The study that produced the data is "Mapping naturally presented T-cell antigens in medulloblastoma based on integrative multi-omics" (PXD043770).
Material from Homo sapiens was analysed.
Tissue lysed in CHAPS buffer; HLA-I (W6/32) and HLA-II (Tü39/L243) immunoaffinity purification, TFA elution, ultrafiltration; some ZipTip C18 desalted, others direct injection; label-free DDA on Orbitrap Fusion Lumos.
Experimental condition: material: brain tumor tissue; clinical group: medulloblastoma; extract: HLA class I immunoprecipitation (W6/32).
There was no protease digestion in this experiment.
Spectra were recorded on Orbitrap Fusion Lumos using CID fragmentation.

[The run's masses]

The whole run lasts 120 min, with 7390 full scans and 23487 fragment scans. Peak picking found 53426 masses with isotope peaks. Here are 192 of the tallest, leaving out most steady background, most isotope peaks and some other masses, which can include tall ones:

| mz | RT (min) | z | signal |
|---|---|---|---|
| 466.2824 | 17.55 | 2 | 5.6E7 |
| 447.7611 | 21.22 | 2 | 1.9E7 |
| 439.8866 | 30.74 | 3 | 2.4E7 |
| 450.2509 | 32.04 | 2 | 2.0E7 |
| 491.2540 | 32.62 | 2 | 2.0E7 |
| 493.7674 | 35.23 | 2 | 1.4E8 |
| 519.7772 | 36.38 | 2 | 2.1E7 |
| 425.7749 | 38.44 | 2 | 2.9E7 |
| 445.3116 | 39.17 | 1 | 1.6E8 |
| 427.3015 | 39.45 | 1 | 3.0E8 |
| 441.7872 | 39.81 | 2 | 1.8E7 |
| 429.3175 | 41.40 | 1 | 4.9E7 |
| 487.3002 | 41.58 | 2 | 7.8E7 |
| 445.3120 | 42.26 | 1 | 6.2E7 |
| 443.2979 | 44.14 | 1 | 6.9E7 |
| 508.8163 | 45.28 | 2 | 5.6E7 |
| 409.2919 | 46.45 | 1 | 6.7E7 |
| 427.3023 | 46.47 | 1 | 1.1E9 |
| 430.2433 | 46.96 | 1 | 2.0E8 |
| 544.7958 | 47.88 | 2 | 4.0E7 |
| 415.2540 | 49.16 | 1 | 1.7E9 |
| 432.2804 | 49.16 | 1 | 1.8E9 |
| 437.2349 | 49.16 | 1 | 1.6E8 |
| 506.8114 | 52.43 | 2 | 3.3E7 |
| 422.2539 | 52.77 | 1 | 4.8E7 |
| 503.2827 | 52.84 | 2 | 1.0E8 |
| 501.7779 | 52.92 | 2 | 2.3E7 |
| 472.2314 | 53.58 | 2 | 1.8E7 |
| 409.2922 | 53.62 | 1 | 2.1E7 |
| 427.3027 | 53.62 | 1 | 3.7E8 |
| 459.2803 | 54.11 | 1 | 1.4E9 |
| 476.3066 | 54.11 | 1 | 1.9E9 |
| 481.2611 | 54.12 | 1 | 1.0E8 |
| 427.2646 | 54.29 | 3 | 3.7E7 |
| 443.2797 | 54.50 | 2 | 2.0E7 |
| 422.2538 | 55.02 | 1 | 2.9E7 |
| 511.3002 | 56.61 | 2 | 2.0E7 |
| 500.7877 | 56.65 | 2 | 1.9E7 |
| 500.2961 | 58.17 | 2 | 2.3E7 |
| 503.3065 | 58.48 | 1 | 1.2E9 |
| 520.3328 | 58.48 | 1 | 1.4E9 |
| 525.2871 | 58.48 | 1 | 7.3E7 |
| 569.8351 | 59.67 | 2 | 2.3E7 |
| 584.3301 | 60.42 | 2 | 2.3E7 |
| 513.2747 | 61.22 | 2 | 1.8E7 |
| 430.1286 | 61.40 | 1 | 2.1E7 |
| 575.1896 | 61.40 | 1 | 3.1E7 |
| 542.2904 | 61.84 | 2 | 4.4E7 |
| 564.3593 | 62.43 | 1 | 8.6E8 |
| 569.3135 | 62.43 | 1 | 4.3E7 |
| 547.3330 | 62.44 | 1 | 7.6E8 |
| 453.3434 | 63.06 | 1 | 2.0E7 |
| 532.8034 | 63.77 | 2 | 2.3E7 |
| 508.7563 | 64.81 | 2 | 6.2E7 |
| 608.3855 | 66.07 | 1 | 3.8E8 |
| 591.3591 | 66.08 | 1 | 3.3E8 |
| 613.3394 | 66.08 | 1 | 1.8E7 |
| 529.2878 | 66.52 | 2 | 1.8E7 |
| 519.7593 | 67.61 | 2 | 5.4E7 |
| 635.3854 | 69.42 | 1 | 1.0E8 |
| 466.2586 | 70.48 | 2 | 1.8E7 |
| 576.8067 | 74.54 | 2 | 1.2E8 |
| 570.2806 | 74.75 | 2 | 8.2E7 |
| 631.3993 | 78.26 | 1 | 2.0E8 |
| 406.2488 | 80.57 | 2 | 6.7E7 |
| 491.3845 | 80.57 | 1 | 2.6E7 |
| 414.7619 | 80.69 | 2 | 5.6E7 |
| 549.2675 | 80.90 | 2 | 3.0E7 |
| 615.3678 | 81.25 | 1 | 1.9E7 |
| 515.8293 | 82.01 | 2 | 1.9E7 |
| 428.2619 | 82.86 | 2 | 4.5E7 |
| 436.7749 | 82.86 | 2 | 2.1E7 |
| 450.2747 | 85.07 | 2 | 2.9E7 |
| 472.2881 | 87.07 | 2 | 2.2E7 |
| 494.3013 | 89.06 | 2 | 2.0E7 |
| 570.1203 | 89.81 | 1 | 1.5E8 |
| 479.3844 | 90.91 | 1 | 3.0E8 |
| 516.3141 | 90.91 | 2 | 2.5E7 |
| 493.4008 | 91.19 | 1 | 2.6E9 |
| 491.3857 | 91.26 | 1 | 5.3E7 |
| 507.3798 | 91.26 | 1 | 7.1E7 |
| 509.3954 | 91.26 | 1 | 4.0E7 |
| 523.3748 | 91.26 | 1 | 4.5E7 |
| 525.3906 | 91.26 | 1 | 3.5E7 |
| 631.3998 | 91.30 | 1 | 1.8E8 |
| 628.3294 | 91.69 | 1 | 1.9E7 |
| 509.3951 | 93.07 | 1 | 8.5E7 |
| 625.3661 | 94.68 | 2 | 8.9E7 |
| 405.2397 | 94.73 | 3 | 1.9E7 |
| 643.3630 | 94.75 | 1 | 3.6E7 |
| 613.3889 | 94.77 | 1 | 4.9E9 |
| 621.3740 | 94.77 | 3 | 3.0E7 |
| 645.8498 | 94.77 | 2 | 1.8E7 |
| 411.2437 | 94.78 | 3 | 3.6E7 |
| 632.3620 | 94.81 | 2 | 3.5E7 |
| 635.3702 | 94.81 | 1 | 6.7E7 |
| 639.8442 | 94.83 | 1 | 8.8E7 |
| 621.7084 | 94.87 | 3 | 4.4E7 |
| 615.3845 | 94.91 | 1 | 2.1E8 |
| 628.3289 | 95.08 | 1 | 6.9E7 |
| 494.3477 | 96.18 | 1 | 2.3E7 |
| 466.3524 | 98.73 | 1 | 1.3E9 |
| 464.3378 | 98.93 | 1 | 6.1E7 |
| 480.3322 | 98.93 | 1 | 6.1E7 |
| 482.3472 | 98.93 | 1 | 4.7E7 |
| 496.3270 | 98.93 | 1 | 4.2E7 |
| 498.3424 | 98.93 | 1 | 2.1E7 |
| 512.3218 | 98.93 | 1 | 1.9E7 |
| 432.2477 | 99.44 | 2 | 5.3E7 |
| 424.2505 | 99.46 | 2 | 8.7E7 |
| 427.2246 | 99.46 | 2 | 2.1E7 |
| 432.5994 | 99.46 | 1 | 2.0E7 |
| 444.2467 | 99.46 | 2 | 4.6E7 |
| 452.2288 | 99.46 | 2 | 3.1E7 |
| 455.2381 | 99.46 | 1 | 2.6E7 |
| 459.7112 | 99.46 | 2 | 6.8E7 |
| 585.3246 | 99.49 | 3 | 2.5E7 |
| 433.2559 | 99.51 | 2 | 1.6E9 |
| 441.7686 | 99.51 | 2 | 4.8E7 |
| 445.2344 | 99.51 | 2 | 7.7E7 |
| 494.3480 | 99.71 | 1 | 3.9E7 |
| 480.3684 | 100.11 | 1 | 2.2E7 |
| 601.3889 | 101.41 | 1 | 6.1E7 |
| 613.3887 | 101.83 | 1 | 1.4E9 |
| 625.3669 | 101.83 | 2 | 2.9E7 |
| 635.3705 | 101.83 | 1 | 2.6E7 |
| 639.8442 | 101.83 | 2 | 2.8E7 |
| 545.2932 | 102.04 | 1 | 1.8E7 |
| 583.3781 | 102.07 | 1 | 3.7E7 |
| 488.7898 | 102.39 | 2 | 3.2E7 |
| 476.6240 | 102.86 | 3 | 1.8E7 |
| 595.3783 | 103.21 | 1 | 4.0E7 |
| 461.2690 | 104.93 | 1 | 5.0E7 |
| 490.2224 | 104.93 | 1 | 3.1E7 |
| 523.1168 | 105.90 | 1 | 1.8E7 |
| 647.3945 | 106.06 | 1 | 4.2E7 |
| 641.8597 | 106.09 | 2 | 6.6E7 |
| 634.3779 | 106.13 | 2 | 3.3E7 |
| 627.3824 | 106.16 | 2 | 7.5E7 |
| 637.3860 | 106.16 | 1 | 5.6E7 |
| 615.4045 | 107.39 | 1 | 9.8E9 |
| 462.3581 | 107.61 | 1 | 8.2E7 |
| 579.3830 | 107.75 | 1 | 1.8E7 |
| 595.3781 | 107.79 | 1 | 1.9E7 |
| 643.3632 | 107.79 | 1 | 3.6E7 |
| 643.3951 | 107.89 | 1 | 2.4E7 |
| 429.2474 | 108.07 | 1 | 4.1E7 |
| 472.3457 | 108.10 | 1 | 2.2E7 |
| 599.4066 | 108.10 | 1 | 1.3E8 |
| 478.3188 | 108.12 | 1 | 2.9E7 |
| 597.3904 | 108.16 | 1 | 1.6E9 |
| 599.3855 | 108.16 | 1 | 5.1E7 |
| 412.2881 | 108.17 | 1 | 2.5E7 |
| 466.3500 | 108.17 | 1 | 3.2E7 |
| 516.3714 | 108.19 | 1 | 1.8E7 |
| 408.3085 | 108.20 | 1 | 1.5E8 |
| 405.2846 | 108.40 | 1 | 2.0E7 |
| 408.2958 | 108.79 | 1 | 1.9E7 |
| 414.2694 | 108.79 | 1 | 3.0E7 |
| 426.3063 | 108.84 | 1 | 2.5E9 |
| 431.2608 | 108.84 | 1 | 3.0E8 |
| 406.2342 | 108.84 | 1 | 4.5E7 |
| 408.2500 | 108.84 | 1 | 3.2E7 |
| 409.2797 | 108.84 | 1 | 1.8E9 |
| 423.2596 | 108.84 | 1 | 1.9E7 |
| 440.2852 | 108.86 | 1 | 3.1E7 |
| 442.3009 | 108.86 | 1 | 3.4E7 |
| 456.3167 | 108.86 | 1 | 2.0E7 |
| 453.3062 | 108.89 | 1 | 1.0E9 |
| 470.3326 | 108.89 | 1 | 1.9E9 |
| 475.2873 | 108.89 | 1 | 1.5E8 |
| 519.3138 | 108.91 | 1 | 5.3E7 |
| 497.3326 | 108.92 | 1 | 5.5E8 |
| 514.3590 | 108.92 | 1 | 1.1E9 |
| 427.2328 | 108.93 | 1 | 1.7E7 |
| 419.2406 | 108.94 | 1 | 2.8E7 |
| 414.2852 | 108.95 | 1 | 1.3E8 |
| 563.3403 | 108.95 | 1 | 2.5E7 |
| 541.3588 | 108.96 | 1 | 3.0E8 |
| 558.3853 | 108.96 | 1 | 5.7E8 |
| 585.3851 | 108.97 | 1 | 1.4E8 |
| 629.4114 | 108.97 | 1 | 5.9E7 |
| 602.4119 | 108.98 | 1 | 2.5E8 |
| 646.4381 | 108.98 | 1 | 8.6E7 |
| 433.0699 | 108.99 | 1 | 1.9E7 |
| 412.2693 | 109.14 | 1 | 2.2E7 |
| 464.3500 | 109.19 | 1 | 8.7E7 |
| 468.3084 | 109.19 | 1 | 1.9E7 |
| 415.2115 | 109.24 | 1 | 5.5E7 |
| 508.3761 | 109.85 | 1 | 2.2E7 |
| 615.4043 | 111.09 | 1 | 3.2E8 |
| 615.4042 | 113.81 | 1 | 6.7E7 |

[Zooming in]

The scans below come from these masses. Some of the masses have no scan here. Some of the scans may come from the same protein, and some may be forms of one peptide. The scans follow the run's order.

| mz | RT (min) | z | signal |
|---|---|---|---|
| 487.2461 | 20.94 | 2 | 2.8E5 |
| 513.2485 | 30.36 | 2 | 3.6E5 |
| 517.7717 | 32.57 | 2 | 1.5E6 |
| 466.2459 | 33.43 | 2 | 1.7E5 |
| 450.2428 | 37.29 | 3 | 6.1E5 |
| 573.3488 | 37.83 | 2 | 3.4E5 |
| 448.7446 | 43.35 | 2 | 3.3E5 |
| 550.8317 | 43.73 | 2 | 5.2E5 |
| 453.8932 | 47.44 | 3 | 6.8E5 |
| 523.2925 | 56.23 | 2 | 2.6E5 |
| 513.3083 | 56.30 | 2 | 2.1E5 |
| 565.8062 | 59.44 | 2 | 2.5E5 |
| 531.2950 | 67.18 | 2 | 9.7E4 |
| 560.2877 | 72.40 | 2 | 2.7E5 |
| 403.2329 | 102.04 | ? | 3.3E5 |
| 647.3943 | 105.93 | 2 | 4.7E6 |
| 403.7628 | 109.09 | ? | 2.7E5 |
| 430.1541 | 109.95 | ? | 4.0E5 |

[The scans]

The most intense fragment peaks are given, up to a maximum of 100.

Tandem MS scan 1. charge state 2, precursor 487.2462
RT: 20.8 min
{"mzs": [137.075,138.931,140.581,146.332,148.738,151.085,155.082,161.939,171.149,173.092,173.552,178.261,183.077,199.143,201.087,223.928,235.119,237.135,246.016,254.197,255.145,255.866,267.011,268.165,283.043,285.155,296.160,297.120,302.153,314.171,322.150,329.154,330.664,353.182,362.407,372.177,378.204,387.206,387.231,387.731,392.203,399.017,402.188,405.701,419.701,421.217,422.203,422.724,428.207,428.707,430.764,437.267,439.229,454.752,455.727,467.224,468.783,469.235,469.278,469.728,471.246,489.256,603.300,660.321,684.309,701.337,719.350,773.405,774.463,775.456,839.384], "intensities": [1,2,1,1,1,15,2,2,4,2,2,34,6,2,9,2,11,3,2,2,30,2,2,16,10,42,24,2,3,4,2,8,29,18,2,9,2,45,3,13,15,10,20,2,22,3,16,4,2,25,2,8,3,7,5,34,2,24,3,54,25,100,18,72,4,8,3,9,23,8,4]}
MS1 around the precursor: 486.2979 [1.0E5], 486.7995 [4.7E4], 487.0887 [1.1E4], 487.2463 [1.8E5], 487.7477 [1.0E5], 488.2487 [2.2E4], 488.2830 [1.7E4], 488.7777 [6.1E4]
Fragment assignments: 489.256 is y4, 660.321 is y6, 387.206 is y7^2, 285.155 is int. IGN, 467.224 is b5-18, 255.145 is y2, 330.664 is y6^2, 471.246 is y4-18, 428.707 is b8^2, 296.160 is b3-18, 419.701 is b8-18^2, 603.300 is y5, 353.182 is b4-18, 392.203 is y3, 235.119 is int. PH, 773.405 is y7, 372.177 is int. PHH, 201.087 is b2, 701.337 is b7-18, 183.077 is b2-18, 314.171 is b3, 422.724 is y8^2, 839.384 is b8-17, 237.135 is y2-18, 302.153 is y5^2, 719.350 is b7, 322.150 is y6-17^2, 173.092 is a2
Plausible peptides:
* EAIGNPHHV [near certain, 99%]
Source protein: Unhealthy ribosome biogenesis protein 2 homolog (URB2, Q14146)

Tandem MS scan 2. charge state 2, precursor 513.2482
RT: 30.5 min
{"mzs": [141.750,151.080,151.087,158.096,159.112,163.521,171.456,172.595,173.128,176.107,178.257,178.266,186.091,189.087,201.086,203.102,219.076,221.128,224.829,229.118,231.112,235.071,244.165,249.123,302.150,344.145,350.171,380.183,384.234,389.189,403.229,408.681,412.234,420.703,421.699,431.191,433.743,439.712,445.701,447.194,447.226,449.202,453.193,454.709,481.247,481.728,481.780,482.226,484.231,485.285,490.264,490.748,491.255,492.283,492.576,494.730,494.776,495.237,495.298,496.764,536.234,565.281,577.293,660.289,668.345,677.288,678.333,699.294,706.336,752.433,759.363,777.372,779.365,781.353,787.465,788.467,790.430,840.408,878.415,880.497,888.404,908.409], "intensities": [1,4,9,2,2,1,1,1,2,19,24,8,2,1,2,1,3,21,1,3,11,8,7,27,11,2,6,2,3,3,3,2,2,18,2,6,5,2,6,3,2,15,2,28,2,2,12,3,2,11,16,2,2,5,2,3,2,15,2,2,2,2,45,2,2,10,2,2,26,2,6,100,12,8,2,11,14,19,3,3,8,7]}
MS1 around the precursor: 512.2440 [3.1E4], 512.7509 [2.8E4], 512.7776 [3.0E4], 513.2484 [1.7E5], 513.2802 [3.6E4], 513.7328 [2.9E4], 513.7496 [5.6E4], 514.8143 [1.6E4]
Fragment assignments: 777.372 is y7, 577.293 is y5, 454.709 is b8^2, 249.123 is b2, 706.336 is y6, 221.128 is a2, 490.264 is y4, 449.202 is b4, 779.365 is b7, 231.112 is b2-18, 302.150 is b3-18, 908.409 is b8, 431.191 is b4-18, 445.701 is b8-18^2, 759.363 is y7-18, 878.415 is y8, 229.118 is y2-18, 389.189 is y7^2, 403.229 is y3, 439.712 is y8^2, 536.234 is b5, 380.183 is y7-18^2, 201.086 is int. AE
Plausible peptides:
* FTAESSREV [near certain, 99%]
Source protein: EEIG family member 2 (EEIG2, Q5T8I3)

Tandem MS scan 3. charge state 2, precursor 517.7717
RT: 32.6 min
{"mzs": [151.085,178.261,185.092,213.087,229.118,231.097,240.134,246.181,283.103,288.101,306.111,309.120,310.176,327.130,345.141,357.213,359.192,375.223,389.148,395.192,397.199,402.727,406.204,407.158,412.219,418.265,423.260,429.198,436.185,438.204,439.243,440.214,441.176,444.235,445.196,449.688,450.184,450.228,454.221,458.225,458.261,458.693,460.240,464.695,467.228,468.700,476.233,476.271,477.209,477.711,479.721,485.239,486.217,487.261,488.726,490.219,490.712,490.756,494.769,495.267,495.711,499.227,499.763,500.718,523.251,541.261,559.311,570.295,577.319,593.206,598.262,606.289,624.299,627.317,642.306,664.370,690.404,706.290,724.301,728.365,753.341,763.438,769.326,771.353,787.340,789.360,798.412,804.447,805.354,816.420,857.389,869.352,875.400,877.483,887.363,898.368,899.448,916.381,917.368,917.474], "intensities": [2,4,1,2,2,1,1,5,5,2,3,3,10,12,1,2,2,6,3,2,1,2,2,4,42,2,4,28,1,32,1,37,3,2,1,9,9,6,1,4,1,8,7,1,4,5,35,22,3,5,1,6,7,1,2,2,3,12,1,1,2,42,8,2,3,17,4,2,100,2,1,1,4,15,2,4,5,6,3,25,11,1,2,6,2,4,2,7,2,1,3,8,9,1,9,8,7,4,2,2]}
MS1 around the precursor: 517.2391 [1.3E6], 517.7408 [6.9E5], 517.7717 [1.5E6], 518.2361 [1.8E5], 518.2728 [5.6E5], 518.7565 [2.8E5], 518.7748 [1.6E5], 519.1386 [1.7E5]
Fragment assignments: 577.319 is y5, 440.214 is b4-18, 476.271 is y4, 541.261 is b5-18, 327.130 is b3-18, 804.447 is y7, 460.240 is int. TTEK, 899.448 is b8-18, 771.353 is b7-18, 450.228 is b8-18^2, 375.223 is y3, 690.404 is y6, 246.181 is y2, 458.225 is b4, 789.360 is b7, 559.311 is y5-18, 642.306 is b6-18, 213.087 is b2-18, 402.727 is y7^2, 357.213 is y3-18, 359.192 is int. TEK, 231.097 is b2, 345.141 is b3, 458.261 is y4-18
Plausible peptides:
* ETNITTEKV [near certain, 99%]
Source protein: Kinesin-like protein KIF1A (KIF1A, Q12756)

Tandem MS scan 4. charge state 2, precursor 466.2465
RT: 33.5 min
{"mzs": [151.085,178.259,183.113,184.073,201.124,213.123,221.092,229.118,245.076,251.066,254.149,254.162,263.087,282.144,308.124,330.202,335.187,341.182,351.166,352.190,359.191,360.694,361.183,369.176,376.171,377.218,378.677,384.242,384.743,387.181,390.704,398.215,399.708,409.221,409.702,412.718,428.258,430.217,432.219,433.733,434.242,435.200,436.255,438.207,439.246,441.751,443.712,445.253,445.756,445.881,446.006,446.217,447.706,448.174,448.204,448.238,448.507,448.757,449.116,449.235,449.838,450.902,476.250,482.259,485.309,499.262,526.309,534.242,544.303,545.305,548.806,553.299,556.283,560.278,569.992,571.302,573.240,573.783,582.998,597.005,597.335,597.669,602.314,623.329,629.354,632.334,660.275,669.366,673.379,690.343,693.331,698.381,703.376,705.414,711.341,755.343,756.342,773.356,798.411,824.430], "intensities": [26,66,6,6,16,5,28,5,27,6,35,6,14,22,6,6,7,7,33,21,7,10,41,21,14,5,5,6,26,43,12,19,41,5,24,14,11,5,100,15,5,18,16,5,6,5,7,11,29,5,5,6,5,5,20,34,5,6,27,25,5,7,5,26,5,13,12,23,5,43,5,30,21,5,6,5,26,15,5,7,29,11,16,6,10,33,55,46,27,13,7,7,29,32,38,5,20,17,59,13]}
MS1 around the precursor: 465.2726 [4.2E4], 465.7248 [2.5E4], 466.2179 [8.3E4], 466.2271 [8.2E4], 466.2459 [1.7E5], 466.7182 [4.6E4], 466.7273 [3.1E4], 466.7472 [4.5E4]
Fragment assignments: 432.219 is y4, 387.181 is b4, 545.305 is y5, 361.183 is y3, 632.334 is y6, 553.299 is b6-18, 703.376 is y7, 482.259 is b5-18, 282.144 is b3-18, 352.190 is y7^2, 369.176 is b4-18, 201.124 is a2, 412.718 is b8-18^2, 824.430 is b8-18, 359.191 is a4, 571.302 is b6, 229.118 is b2
Plausible peptides:
* EVASLADRA [near certain, 99%]
Source protein: Zinc finger SWIM domain-containing protein 8 (ZSWIM8, A7E2V4)

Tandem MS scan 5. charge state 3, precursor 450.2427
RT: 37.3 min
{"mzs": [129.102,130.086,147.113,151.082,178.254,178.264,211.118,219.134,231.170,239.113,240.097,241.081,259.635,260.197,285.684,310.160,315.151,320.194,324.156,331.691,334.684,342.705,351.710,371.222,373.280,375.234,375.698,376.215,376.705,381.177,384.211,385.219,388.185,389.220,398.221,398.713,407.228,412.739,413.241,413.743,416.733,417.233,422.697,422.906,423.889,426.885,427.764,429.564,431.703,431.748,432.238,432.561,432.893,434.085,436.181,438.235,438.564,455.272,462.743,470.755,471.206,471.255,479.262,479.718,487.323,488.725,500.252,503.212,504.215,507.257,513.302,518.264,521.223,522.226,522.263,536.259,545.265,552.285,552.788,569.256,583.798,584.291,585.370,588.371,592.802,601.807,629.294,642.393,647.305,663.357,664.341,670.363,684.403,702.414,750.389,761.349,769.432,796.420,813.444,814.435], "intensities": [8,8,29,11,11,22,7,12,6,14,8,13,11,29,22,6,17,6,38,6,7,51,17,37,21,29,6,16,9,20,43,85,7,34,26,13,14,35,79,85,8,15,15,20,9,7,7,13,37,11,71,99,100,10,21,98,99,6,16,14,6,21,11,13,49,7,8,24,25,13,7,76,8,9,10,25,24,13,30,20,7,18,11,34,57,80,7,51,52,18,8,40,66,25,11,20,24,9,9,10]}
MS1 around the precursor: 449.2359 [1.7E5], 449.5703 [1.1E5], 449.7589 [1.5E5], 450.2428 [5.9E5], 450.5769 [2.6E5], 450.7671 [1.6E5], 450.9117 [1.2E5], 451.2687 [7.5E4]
Fragment assignments: 601.807 is b10^2, 518.264 is b4, 684.403 is y6-18, 592.802 is b10-18^2, 647.305 is b5, 342.705 is y6-18^2, 487.323 is y4, 324.156 is b5^2, 431.703 is b7^2, 588.371 is y5, 389.220 is b3, 147.113 is y1, 260.197 is y2, 536.259 is b9-18^2, 702.414 is y6, 545.265 is b9^2, 285.684 is y5-18^2, 373.280 is y3, 381.177 is b6^2, 761.349 is b6, 315.151 is b5-18^2, 351.710 is y6^2, 422.697 is b7-18^2, 407.228 is y7-18^2, 479.718 is b8-18^2, 259.635 is b4^2, 814.435 is y7-17, 813.444 is y7-18, 500.252 is b4-18, 129.102 is y1-18, 130.086 is y1-17, 488.725 is b8^2, 629.294 is b5-18
Plausible peptides:
* KM(+15.99)LEENTNILK [near certain, 99%]
Source protein: Tropomodulin-3 (TMOD3, Q9NYL9)

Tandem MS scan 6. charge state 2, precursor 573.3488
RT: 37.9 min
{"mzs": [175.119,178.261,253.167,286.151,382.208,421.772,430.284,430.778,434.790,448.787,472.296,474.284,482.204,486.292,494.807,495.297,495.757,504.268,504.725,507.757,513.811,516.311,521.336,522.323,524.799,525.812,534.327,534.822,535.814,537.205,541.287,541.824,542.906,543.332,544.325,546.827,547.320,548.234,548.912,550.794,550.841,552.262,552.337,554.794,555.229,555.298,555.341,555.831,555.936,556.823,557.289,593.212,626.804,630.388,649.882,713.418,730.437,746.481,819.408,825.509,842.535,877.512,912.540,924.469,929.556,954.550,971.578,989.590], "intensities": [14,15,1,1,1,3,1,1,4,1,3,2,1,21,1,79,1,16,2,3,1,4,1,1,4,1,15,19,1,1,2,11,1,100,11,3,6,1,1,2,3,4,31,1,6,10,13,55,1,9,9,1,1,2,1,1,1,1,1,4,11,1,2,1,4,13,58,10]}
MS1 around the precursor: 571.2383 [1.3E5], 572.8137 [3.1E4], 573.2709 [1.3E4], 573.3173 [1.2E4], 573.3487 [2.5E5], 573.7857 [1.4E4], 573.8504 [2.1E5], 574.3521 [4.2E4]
Fragment assignments: 495.297 is y8^2, 971.578 is b8, 486.292 is b8^2, 175.119 is y1, 954.550 is b8-17, 842.535 is b7, 989.590 is y8, 825.509 is b7-17, 516.311 is y4, 421.772 is b7^2, 474.284 is b4, 630.388 is b5, 286.151 is y2-18, 253.167 is b2-17
Plausible peptides:
* RLFGRVLER [near certain, 98%]
Source protein: Endoplasmic reticulum protein SC65 (P3H4, Q92791)

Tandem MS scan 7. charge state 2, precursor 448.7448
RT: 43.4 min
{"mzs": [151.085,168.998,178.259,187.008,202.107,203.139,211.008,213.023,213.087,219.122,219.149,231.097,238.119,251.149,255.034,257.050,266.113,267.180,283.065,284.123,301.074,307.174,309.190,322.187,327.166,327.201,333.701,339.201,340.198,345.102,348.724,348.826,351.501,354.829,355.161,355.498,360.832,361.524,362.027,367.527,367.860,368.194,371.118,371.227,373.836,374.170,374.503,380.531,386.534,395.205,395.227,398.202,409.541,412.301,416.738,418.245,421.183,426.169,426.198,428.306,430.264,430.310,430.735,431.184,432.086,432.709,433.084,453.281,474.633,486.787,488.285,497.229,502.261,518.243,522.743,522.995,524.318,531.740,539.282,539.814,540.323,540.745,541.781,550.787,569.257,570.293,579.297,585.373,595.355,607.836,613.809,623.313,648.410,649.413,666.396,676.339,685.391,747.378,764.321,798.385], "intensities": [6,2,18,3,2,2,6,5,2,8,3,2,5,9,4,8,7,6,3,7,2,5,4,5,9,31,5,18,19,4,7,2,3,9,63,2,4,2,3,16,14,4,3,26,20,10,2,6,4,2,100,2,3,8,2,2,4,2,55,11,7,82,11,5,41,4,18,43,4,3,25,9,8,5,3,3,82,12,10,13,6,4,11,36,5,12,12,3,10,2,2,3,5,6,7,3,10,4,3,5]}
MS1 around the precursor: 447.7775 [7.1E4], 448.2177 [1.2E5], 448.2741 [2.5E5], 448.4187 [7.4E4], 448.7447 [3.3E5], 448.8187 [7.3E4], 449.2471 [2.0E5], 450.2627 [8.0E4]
Fragment assignments: 524.318 is y5, 355.161 is b4-18, 426.198 is b5-18, 453.281 is y4, 327.201 is int. AAAL, 340.198 is y3, 595.355 is y6, 539.282 is b6-18, 666.396 is y7, 284.123 is b3-18, 333.701 is y7^2, 322.187 is y3-18, 747.378 is b8-18, 676.339 is b7-18, 231.097 is b2, 203.139 is y2, 213.087 is b2-18
Plausible peptides:
* ETAAALHAL [near certain, 99%]
Source protein: Transforming growth factor beta activator LRRC33 (NRROS, Q86YC3)

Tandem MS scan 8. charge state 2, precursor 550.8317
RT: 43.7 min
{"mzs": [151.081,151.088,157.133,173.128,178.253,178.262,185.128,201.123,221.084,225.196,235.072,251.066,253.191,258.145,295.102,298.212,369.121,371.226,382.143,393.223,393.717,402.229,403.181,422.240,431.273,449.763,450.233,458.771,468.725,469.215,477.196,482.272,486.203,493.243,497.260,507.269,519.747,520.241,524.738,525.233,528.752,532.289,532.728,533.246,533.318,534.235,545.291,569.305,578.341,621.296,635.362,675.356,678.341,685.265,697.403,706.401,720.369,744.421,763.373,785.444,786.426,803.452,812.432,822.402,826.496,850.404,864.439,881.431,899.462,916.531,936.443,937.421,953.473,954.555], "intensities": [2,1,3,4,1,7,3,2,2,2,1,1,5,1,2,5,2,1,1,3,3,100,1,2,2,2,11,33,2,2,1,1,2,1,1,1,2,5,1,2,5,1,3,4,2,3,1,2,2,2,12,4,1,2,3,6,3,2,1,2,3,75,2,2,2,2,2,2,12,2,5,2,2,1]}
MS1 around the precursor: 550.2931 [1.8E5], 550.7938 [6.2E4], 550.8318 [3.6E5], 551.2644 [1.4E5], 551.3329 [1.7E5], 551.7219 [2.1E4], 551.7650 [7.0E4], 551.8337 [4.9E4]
Fragment assignments: 402.229 is y7^2, 803.452 is y7, 458.771 is y8^2, 635.362 is y5, 706.401 is y6, 298.212 is b3, 185.128 is b2, 157.133 is a2, 393.717 is y7-17^2, 786.426 is y7-17, 916.531 is y8, 826.496 is b8, 578.341 is y4, 431.273 is y3, 954.555 is b9, 258.145 is y2-17
Plausible peptides:
* ALLPAGFRQK [near certain, 99%]
Source protein: Tropomodulin-3 (TMOD3, Q9NYL9)
Apparently also in the isolation window: SISDKFFQK, charge 2, m/z 550.29; its peaks: 201.123 is b2, 403.181 is b4, 422.240 is y3, 569.305 is y4, 678.341 is b6, 697.403 is y5, 812.432 is y6, 899.462 is y7, 953.473 is b8

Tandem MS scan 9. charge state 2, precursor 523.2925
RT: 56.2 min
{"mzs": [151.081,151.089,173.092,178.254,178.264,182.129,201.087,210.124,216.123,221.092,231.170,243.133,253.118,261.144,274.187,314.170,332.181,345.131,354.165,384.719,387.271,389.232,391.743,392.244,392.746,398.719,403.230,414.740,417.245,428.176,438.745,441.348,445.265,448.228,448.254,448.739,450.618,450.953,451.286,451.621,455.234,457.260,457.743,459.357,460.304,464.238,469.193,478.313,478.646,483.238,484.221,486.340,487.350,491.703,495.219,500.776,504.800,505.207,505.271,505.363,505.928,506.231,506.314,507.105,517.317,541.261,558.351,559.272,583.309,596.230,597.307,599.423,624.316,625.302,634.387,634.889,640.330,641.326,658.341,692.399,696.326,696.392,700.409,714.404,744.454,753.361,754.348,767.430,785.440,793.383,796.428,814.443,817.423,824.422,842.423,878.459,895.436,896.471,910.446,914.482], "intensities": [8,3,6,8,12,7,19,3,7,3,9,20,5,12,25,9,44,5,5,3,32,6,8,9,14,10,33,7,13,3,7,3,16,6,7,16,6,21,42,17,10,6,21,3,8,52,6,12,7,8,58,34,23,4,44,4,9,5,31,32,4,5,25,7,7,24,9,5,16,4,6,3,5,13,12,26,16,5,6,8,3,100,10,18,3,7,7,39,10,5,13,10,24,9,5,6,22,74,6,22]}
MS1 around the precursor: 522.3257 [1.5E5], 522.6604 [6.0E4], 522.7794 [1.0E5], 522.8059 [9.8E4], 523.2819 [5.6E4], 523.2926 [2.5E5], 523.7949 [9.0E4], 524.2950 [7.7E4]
Fragment assignments: 696.392 is b6-18, 896.471 is b8-18, 332.181 is y3, 767.430 is b7-18, 914.482 is b8, 457.743 is b8^2, 243.133 is y2-18, 714.404 is b6, 448.739 is b8-18^2, 583.309 is b5-18, 445.265 is y4, 261.144 is y2, 785.440 is b7, 314.170 is y3-18, 558.351 is y5
Plausible peptides:
* ETEKIIAEL [likely, 80%]
* EKETLIAEI [long shot, 20%]
Source protein: Kinesin-like protein KIF1A (KIF1A, Q12756) (or a close relative), if the peptide is right

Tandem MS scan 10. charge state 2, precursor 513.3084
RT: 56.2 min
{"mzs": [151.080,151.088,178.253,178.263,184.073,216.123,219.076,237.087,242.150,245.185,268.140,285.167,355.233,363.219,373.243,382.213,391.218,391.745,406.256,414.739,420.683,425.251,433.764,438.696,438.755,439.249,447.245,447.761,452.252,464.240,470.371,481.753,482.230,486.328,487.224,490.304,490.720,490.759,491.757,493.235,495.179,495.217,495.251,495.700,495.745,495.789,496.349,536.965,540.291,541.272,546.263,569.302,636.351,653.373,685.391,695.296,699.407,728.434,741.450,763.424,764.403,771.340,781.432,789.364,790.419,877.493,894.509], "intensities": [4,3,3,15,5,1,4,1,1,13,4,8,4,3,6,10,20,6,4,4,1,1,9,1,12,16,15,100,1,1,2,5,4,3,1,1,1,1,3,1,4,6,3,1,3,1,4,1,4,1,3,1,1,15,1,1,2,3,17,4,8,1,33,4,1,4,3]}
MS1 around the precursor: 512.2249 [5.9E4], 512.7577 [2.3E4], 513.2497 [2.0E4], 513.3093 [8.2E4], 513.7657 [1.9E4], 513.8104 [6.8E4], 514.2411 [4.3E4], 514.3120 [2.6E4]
Fragment assignments: 447.761 is b8^2, 781.432 is b7, 391.218 is b7^2, 741.450 is y7, 439.249 is b8-17^2, 653.373 is b6, 245.185 is y2, 438.755 is b8-18^2, 285.167 is b2, 764.403 is b7-17, 373.243 is y3, 877.493 is b8-17, 355.233 is y3-18, 268.140 is b2-17, 763.424 is b7-18, 540.291 is b5, 894.509 is b8, 486.328 is y4, 636.351 is b6-17, 242.150 is int. IQ
Plausible peptides:
* QRPSAIQLL [near certain, 99%]
Source protein: Eukaryotic translation initiation factor 2-alpha kinase 1 (EIF2AK1, Q9BQI3)

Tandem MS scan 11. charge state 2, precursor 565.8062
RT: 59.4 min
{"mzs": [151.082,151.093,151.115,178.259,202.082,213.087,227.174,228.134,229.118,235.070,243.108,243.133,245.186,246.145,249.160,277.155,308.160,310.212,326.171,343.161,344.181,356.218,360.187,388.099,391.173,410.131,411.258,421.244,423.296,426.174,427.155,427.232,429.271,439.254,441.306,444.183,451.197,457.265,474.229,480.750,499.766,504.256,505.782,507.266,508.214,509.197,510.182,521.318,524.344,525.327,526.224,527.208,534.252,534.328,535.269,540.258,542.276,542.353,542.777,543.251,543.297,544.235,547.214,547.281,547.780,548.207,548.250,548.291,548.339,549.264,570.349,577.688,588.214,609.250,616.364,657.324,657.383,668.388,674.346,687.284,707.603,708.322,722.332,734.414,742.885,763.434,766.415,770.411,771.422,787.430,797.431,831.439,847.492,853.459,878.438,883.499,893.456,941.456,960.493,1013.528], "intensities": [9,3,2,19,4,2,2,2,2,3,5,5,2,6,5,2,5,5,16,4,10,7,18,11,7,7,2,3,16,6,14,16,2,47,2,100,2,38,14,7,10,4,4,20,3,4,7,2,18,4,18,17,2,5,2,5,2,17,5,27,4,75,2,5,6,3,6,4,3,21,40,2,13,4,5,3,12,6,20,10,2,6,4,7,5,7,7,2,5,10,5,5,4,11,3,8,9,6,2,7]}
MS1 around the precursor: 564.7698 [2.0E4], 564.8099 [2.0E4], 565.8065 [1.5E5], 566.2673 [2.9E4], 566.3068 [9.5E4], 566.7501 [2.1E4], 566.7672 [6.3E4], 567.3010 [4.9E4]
Fragment assignments: 444.183 is int. SNNQ, 544.235 is y5-17, 439.254 is b4-18, 570.349 is b5, 457.265 is b4, 543.251 is y5-18, 674.346 is y6, 360.187 is y3, 542.353 is a5, 326.171 is b3-18, 474.229 is y4, 657.383 is b6, 787.430 is y7, 344.181 is b3, 1013.528 is b9, 246.145 is y2, 771.422 is b7, 343.161 is y3-17, 657.324 is y6-17, 213.087 is b2-18, 770.411 is y7-17, 229.118 is y2-17, 441.306 is int. TILI, 429.271 is a4, 228.134 is y2-18
Plausible peptides:
* ETILISNNQV [near certain, 99%]
Source protein: Leucine-rich repeat-containing protein 40 (LRRC40, Q9H9A6)

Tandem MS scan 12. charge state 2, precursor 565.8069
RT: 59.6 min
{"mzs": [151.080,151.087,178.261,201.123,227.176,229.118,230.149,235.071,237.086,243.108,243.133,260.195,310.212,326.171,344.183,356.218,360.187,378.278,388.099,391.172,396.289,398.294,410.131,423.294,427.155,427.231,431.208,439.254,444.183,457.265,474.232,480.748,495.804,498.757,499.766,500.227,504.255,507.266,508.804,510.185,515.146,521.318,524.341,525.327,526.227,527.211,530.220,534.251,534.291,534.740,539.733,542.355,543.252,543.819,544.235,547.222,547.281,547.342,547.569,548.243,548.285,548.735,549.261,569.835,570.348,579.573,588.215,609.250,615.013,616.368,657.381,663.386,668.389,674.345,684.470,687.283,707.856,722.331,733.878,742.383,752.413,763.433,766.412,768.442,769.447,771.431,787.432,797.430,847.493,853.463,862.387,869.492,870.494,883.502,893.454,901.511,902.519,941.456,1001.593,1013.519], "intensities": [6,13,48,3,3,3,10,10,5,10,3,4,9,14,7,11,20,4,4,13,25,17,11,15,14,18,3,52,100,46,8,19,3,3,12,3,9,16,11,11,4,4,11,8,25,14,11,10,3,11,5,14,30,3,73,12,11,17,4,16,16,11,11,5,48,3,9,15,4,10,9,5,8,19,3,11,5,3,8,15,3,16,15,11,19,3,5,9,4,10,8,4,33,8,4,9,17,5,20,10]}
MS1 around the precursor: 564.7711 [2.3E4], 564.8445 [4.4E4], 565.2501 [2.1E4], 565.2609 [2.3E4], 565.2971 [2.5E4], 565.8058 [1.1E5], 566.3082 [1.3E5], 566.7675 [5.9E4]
Same precursor as scan 11 and at about the same time. Shared peaks include that scan's b5, b6, b7, b9, y3, y4, y6 and y7.
Fragment assignments: 444.183 is int. SNNQ, 544.235 is y5-17, 439.254 is b4-18, 570.348 is b5, 457.265 is b4, 543.252 is y5-18, 360.187 is y3, 674.345 is y6, 326.171 is b3-18, 542.355 is a5, 1013.519 is b9, 657.381 is b6, 474.232 is y4, 344.183 is b3, 787.432 is y7, 771.431 is b7, 229.118 is y2-17
Plausible peptides:
* ETILISNNQV [near certain, 99%]
Source protein: Leucine-rich repeat-containing protein 40 (LRRC40, Q9H9A6)

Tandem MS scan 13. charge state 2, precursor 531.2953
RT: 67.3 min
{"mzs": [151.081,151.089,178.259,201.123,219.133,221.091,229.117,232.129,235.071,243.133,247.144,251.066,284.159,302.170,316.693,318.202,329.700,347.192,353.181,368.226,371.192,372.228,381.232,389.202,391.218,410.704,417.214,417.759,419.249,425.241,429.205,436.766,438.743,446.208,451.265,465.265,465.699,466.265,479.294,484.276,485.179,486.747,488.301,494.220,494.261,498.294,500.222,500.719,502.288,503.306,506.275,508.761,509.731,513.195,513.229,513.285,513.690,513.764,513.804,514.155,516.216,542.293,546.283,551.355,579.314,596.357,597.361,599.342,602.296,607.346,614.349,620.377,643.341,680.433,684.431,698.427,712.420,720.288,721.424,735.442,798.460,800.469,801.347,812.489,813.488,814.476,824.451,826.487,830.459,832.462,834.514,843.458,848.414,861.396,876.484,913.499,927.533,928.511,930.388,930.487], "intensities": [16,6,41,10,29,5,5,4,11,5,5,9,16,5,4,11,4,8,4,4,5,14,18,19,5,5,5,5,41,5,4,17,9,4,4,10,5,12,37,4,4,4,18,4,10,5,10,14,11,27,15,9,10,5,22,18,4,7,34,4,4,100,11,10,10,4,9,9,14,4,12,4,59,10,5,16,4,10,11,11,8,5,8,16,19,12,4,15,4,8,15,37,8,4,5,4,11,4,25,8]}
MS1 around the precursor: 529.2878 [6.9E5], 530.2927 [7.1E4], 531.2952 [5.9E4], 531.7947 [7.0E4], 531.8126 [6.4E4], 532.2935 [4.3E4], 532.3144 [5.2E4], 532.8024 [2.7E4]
Fragment assignments: 542.293 is b5, 643.341 is b6, 419.249 is y4, 843.458 is b8, 219.133 is y2, 389.202 is int. TTVS, 284.159 is int. TTV-18, 502.288 is y5-18, 318.202 is y3, 201.123 is y2-18, 930.487 is b9, 302.170 is int. TTV, 830.459 is y8-18, 429.205 is b4
Plausible peptides:
* NVTNITTVSL [near certain, 99%]
Source protein: Transforming growth factor beta activator LRRC33 (NRROS, Q86YC3)

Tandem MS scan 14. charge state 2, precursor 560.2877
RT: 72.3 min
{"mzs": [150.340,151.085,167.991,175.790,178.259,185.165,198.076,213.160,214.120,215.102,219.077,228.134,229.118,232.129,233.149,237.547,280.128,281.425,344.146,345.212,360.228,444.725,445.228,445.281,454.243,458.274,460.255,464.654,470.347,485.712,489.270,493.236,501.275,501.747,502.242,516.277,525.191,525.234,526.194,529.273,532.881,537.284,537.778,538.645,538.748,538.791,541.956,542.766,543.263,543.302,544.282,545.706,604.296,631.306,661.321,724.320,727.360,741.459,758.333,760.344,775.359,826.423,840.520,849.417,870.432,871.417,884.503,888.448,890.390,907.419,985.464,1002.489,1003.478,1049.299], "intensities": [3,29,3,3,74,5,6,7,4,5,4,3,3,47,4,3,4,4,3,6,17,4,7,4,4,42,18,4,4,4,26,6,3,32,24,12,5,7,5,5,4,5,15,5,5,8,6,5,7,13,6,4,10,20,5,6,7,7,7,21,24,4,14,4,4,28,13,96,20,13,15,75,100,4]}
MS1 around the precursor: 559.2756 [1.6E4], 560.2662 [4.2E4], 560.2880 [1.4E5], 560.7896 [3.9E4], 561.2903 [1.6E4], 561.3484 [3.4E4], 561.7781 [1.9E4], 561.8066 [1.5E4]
Fragment assignments: 888.448 is b8, 1002.489 is b9, 232.129 is y2, 871.417 is b8-17, 489.270 is b4, 775.359 is b7, 760.344 is y7, 631.306 is y6, 890.390 is y8-17, 360.228 is b3, 985.464 is b9-17, 907.419 is y8, 516.277 is y5, 604.296 is b5, 758.333 is b7-17, 213.160 is b2, 345.212 is y3, 661.321 is b6, 185.165 is a2, 215.102 is y2-17, 870.432 is b8-18, 214.120 is y2-18, 228.134 is int. NI
Plausible peptides:
* IVFEDGNINV [near certain, 99%]
Source protein: Dihydropyrimidinase-related protein 1 (CRMP1, Q14194)

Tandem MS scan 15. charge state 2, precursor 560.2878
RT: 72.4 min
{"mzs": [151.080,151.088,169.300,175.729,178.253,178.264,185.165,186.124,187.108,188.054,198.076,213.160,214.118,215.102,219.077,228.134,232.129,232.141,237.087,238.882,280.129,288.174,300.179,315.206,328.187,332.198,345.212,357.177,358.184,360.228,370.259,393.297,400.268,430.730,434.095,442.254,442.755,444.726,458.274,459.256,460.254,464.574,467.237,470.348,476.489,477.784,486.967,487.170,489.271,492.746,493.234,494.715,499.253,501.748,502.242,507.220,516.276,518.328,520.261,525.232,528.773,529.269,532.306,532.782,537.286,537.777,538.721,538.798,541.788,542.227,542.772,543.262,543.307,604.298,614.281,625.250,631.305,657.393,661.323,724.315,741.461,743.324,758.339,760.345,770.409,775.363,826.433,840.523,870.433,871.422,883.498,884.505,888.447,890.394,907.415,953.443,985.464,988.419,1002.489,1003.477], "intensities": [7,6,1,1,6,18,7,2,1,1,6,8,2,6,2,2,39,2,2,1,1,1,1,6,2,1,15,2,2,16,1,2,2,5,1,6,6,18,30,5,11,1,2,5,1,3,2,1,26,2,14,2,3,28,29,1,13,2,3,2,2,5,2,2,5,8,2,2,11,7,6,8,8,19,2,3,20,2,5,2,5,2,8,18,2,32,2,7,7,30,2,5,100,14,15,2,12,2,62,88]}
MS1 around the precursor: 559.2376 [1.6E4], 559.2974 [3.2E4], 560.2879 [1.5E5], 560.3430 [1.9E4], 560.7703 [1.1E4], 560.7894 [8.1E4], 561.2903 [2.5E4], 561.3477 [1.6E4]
Same precursor as scan 14 and at about the same time. Shared peaks include scan 14's b8, b9, y2, y3, y5, y6, y7 and y8.
Fragment assignments: 888.447 is b8, 1002.489 is b9, 232.129 is y2, 775.363 is b7, 871.422 is b8-17, 489.271 is b4, 631.305 is y6, 604.298 is b5, 760.345 is y7, 360.228 is b3, 907.415 is y8, 345.212 is y3, 890.394 is y8-17, 516.276 is y5, 985.464 is b9-17, 758.339 is b7-17, 213.160 is b2, 870.433 is b8-18, 185.165 is a2, 215.102 is y2-17, 459.256 is y4, 661.323 is b6, 499.253 is y5-17, 228.134 is int. NI, 214.118 is y2-18, 328.187 is y3-17, 614.281 is y6-17, 743.324 is y7-17
Plausible peptides:
* IVFEDGNINV [near certain, 99%]
Source protein: Dihydropyrimidinase-related protein 1 (CRMP1, Q14194)

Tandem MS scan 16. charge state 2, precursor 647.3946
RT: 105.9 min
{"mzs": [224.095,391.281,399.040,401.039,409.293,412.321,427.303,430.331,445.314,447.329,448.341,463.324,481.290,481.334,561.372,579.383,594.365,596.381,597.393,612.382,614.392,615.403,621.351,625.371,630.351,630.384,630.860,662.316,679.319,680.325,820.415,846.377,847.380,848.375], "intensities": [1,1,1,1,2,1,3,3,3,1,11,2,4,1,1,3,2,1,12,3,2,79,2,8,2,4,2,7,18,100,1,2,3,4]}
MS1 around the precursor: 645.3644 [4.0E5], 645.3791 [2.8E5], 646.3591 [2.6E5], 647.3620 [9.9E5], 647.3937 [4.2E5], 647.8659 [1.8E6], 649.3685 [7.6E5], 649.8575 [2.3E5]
Fragment assignments: no ion series assigned
Plausible peptides: unknown

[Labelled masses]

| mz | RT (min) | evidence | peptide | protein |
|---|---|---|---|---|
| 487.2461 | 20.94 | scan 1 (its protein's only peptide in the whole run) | EAIGNPHHV | URB2 (rests on one peptide) |
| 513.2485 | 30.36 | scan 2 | FTAESSREV | EEIG2 |
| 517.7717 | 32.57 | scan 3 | ETNITTEKV | KIF1A |
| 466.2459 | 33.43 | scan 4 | EVASLADRA | ZSWIM8 |
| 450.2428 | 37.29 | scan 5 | KM(+15.99)LEENTNILK | TMOD3 |
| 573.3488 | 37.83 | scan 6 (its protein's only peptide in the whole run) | RLFGRVLER | P3H4 (rests on one peptide) |
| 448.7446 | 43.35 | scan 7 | ETAAALHAL | NRROS |
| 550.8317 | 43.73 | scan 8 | ALLPAGFRQK | TMOD3 |
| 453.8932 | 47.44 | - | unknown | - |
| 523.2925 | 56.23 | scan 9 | ETEKIIAEL (uncertain) | KIF1A (or a close relative), if the peptide is right |
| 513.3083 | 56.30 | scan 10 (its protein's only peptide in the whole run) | QRPSAIQLL | EIF2AK1 (rests on one peptide) |
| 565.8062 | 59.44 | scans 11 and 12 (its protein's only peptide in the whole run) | ETILISNNQV | LRRC40 (rests on one peptide) |
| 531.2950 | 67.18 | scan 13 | NVTNITTVSL | NRROS |
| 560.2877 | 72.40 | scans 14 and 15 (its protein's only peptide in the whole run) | IVFEDGNINV | CRMP1 (rests on one peptide) |
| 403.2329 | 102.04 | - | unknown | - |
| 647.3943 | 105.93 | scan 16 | unknown | - |
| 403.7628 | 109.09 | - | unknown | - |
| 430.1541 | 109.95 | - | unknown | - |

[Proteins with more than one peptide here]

- Scans 5 and 8: 2 peptides of Tropomodulin-3 (TMOD3, Q9NYL9). These scans cover residues 44-53 and 307-317 of its 352 residues.
- Scans 7 and 13: 2 peptides of Transforming growth factor beta activator LRRC33 (NRROS, Q86YC3). These scans cover residues 123-131 and 309-318 of its 692 residues.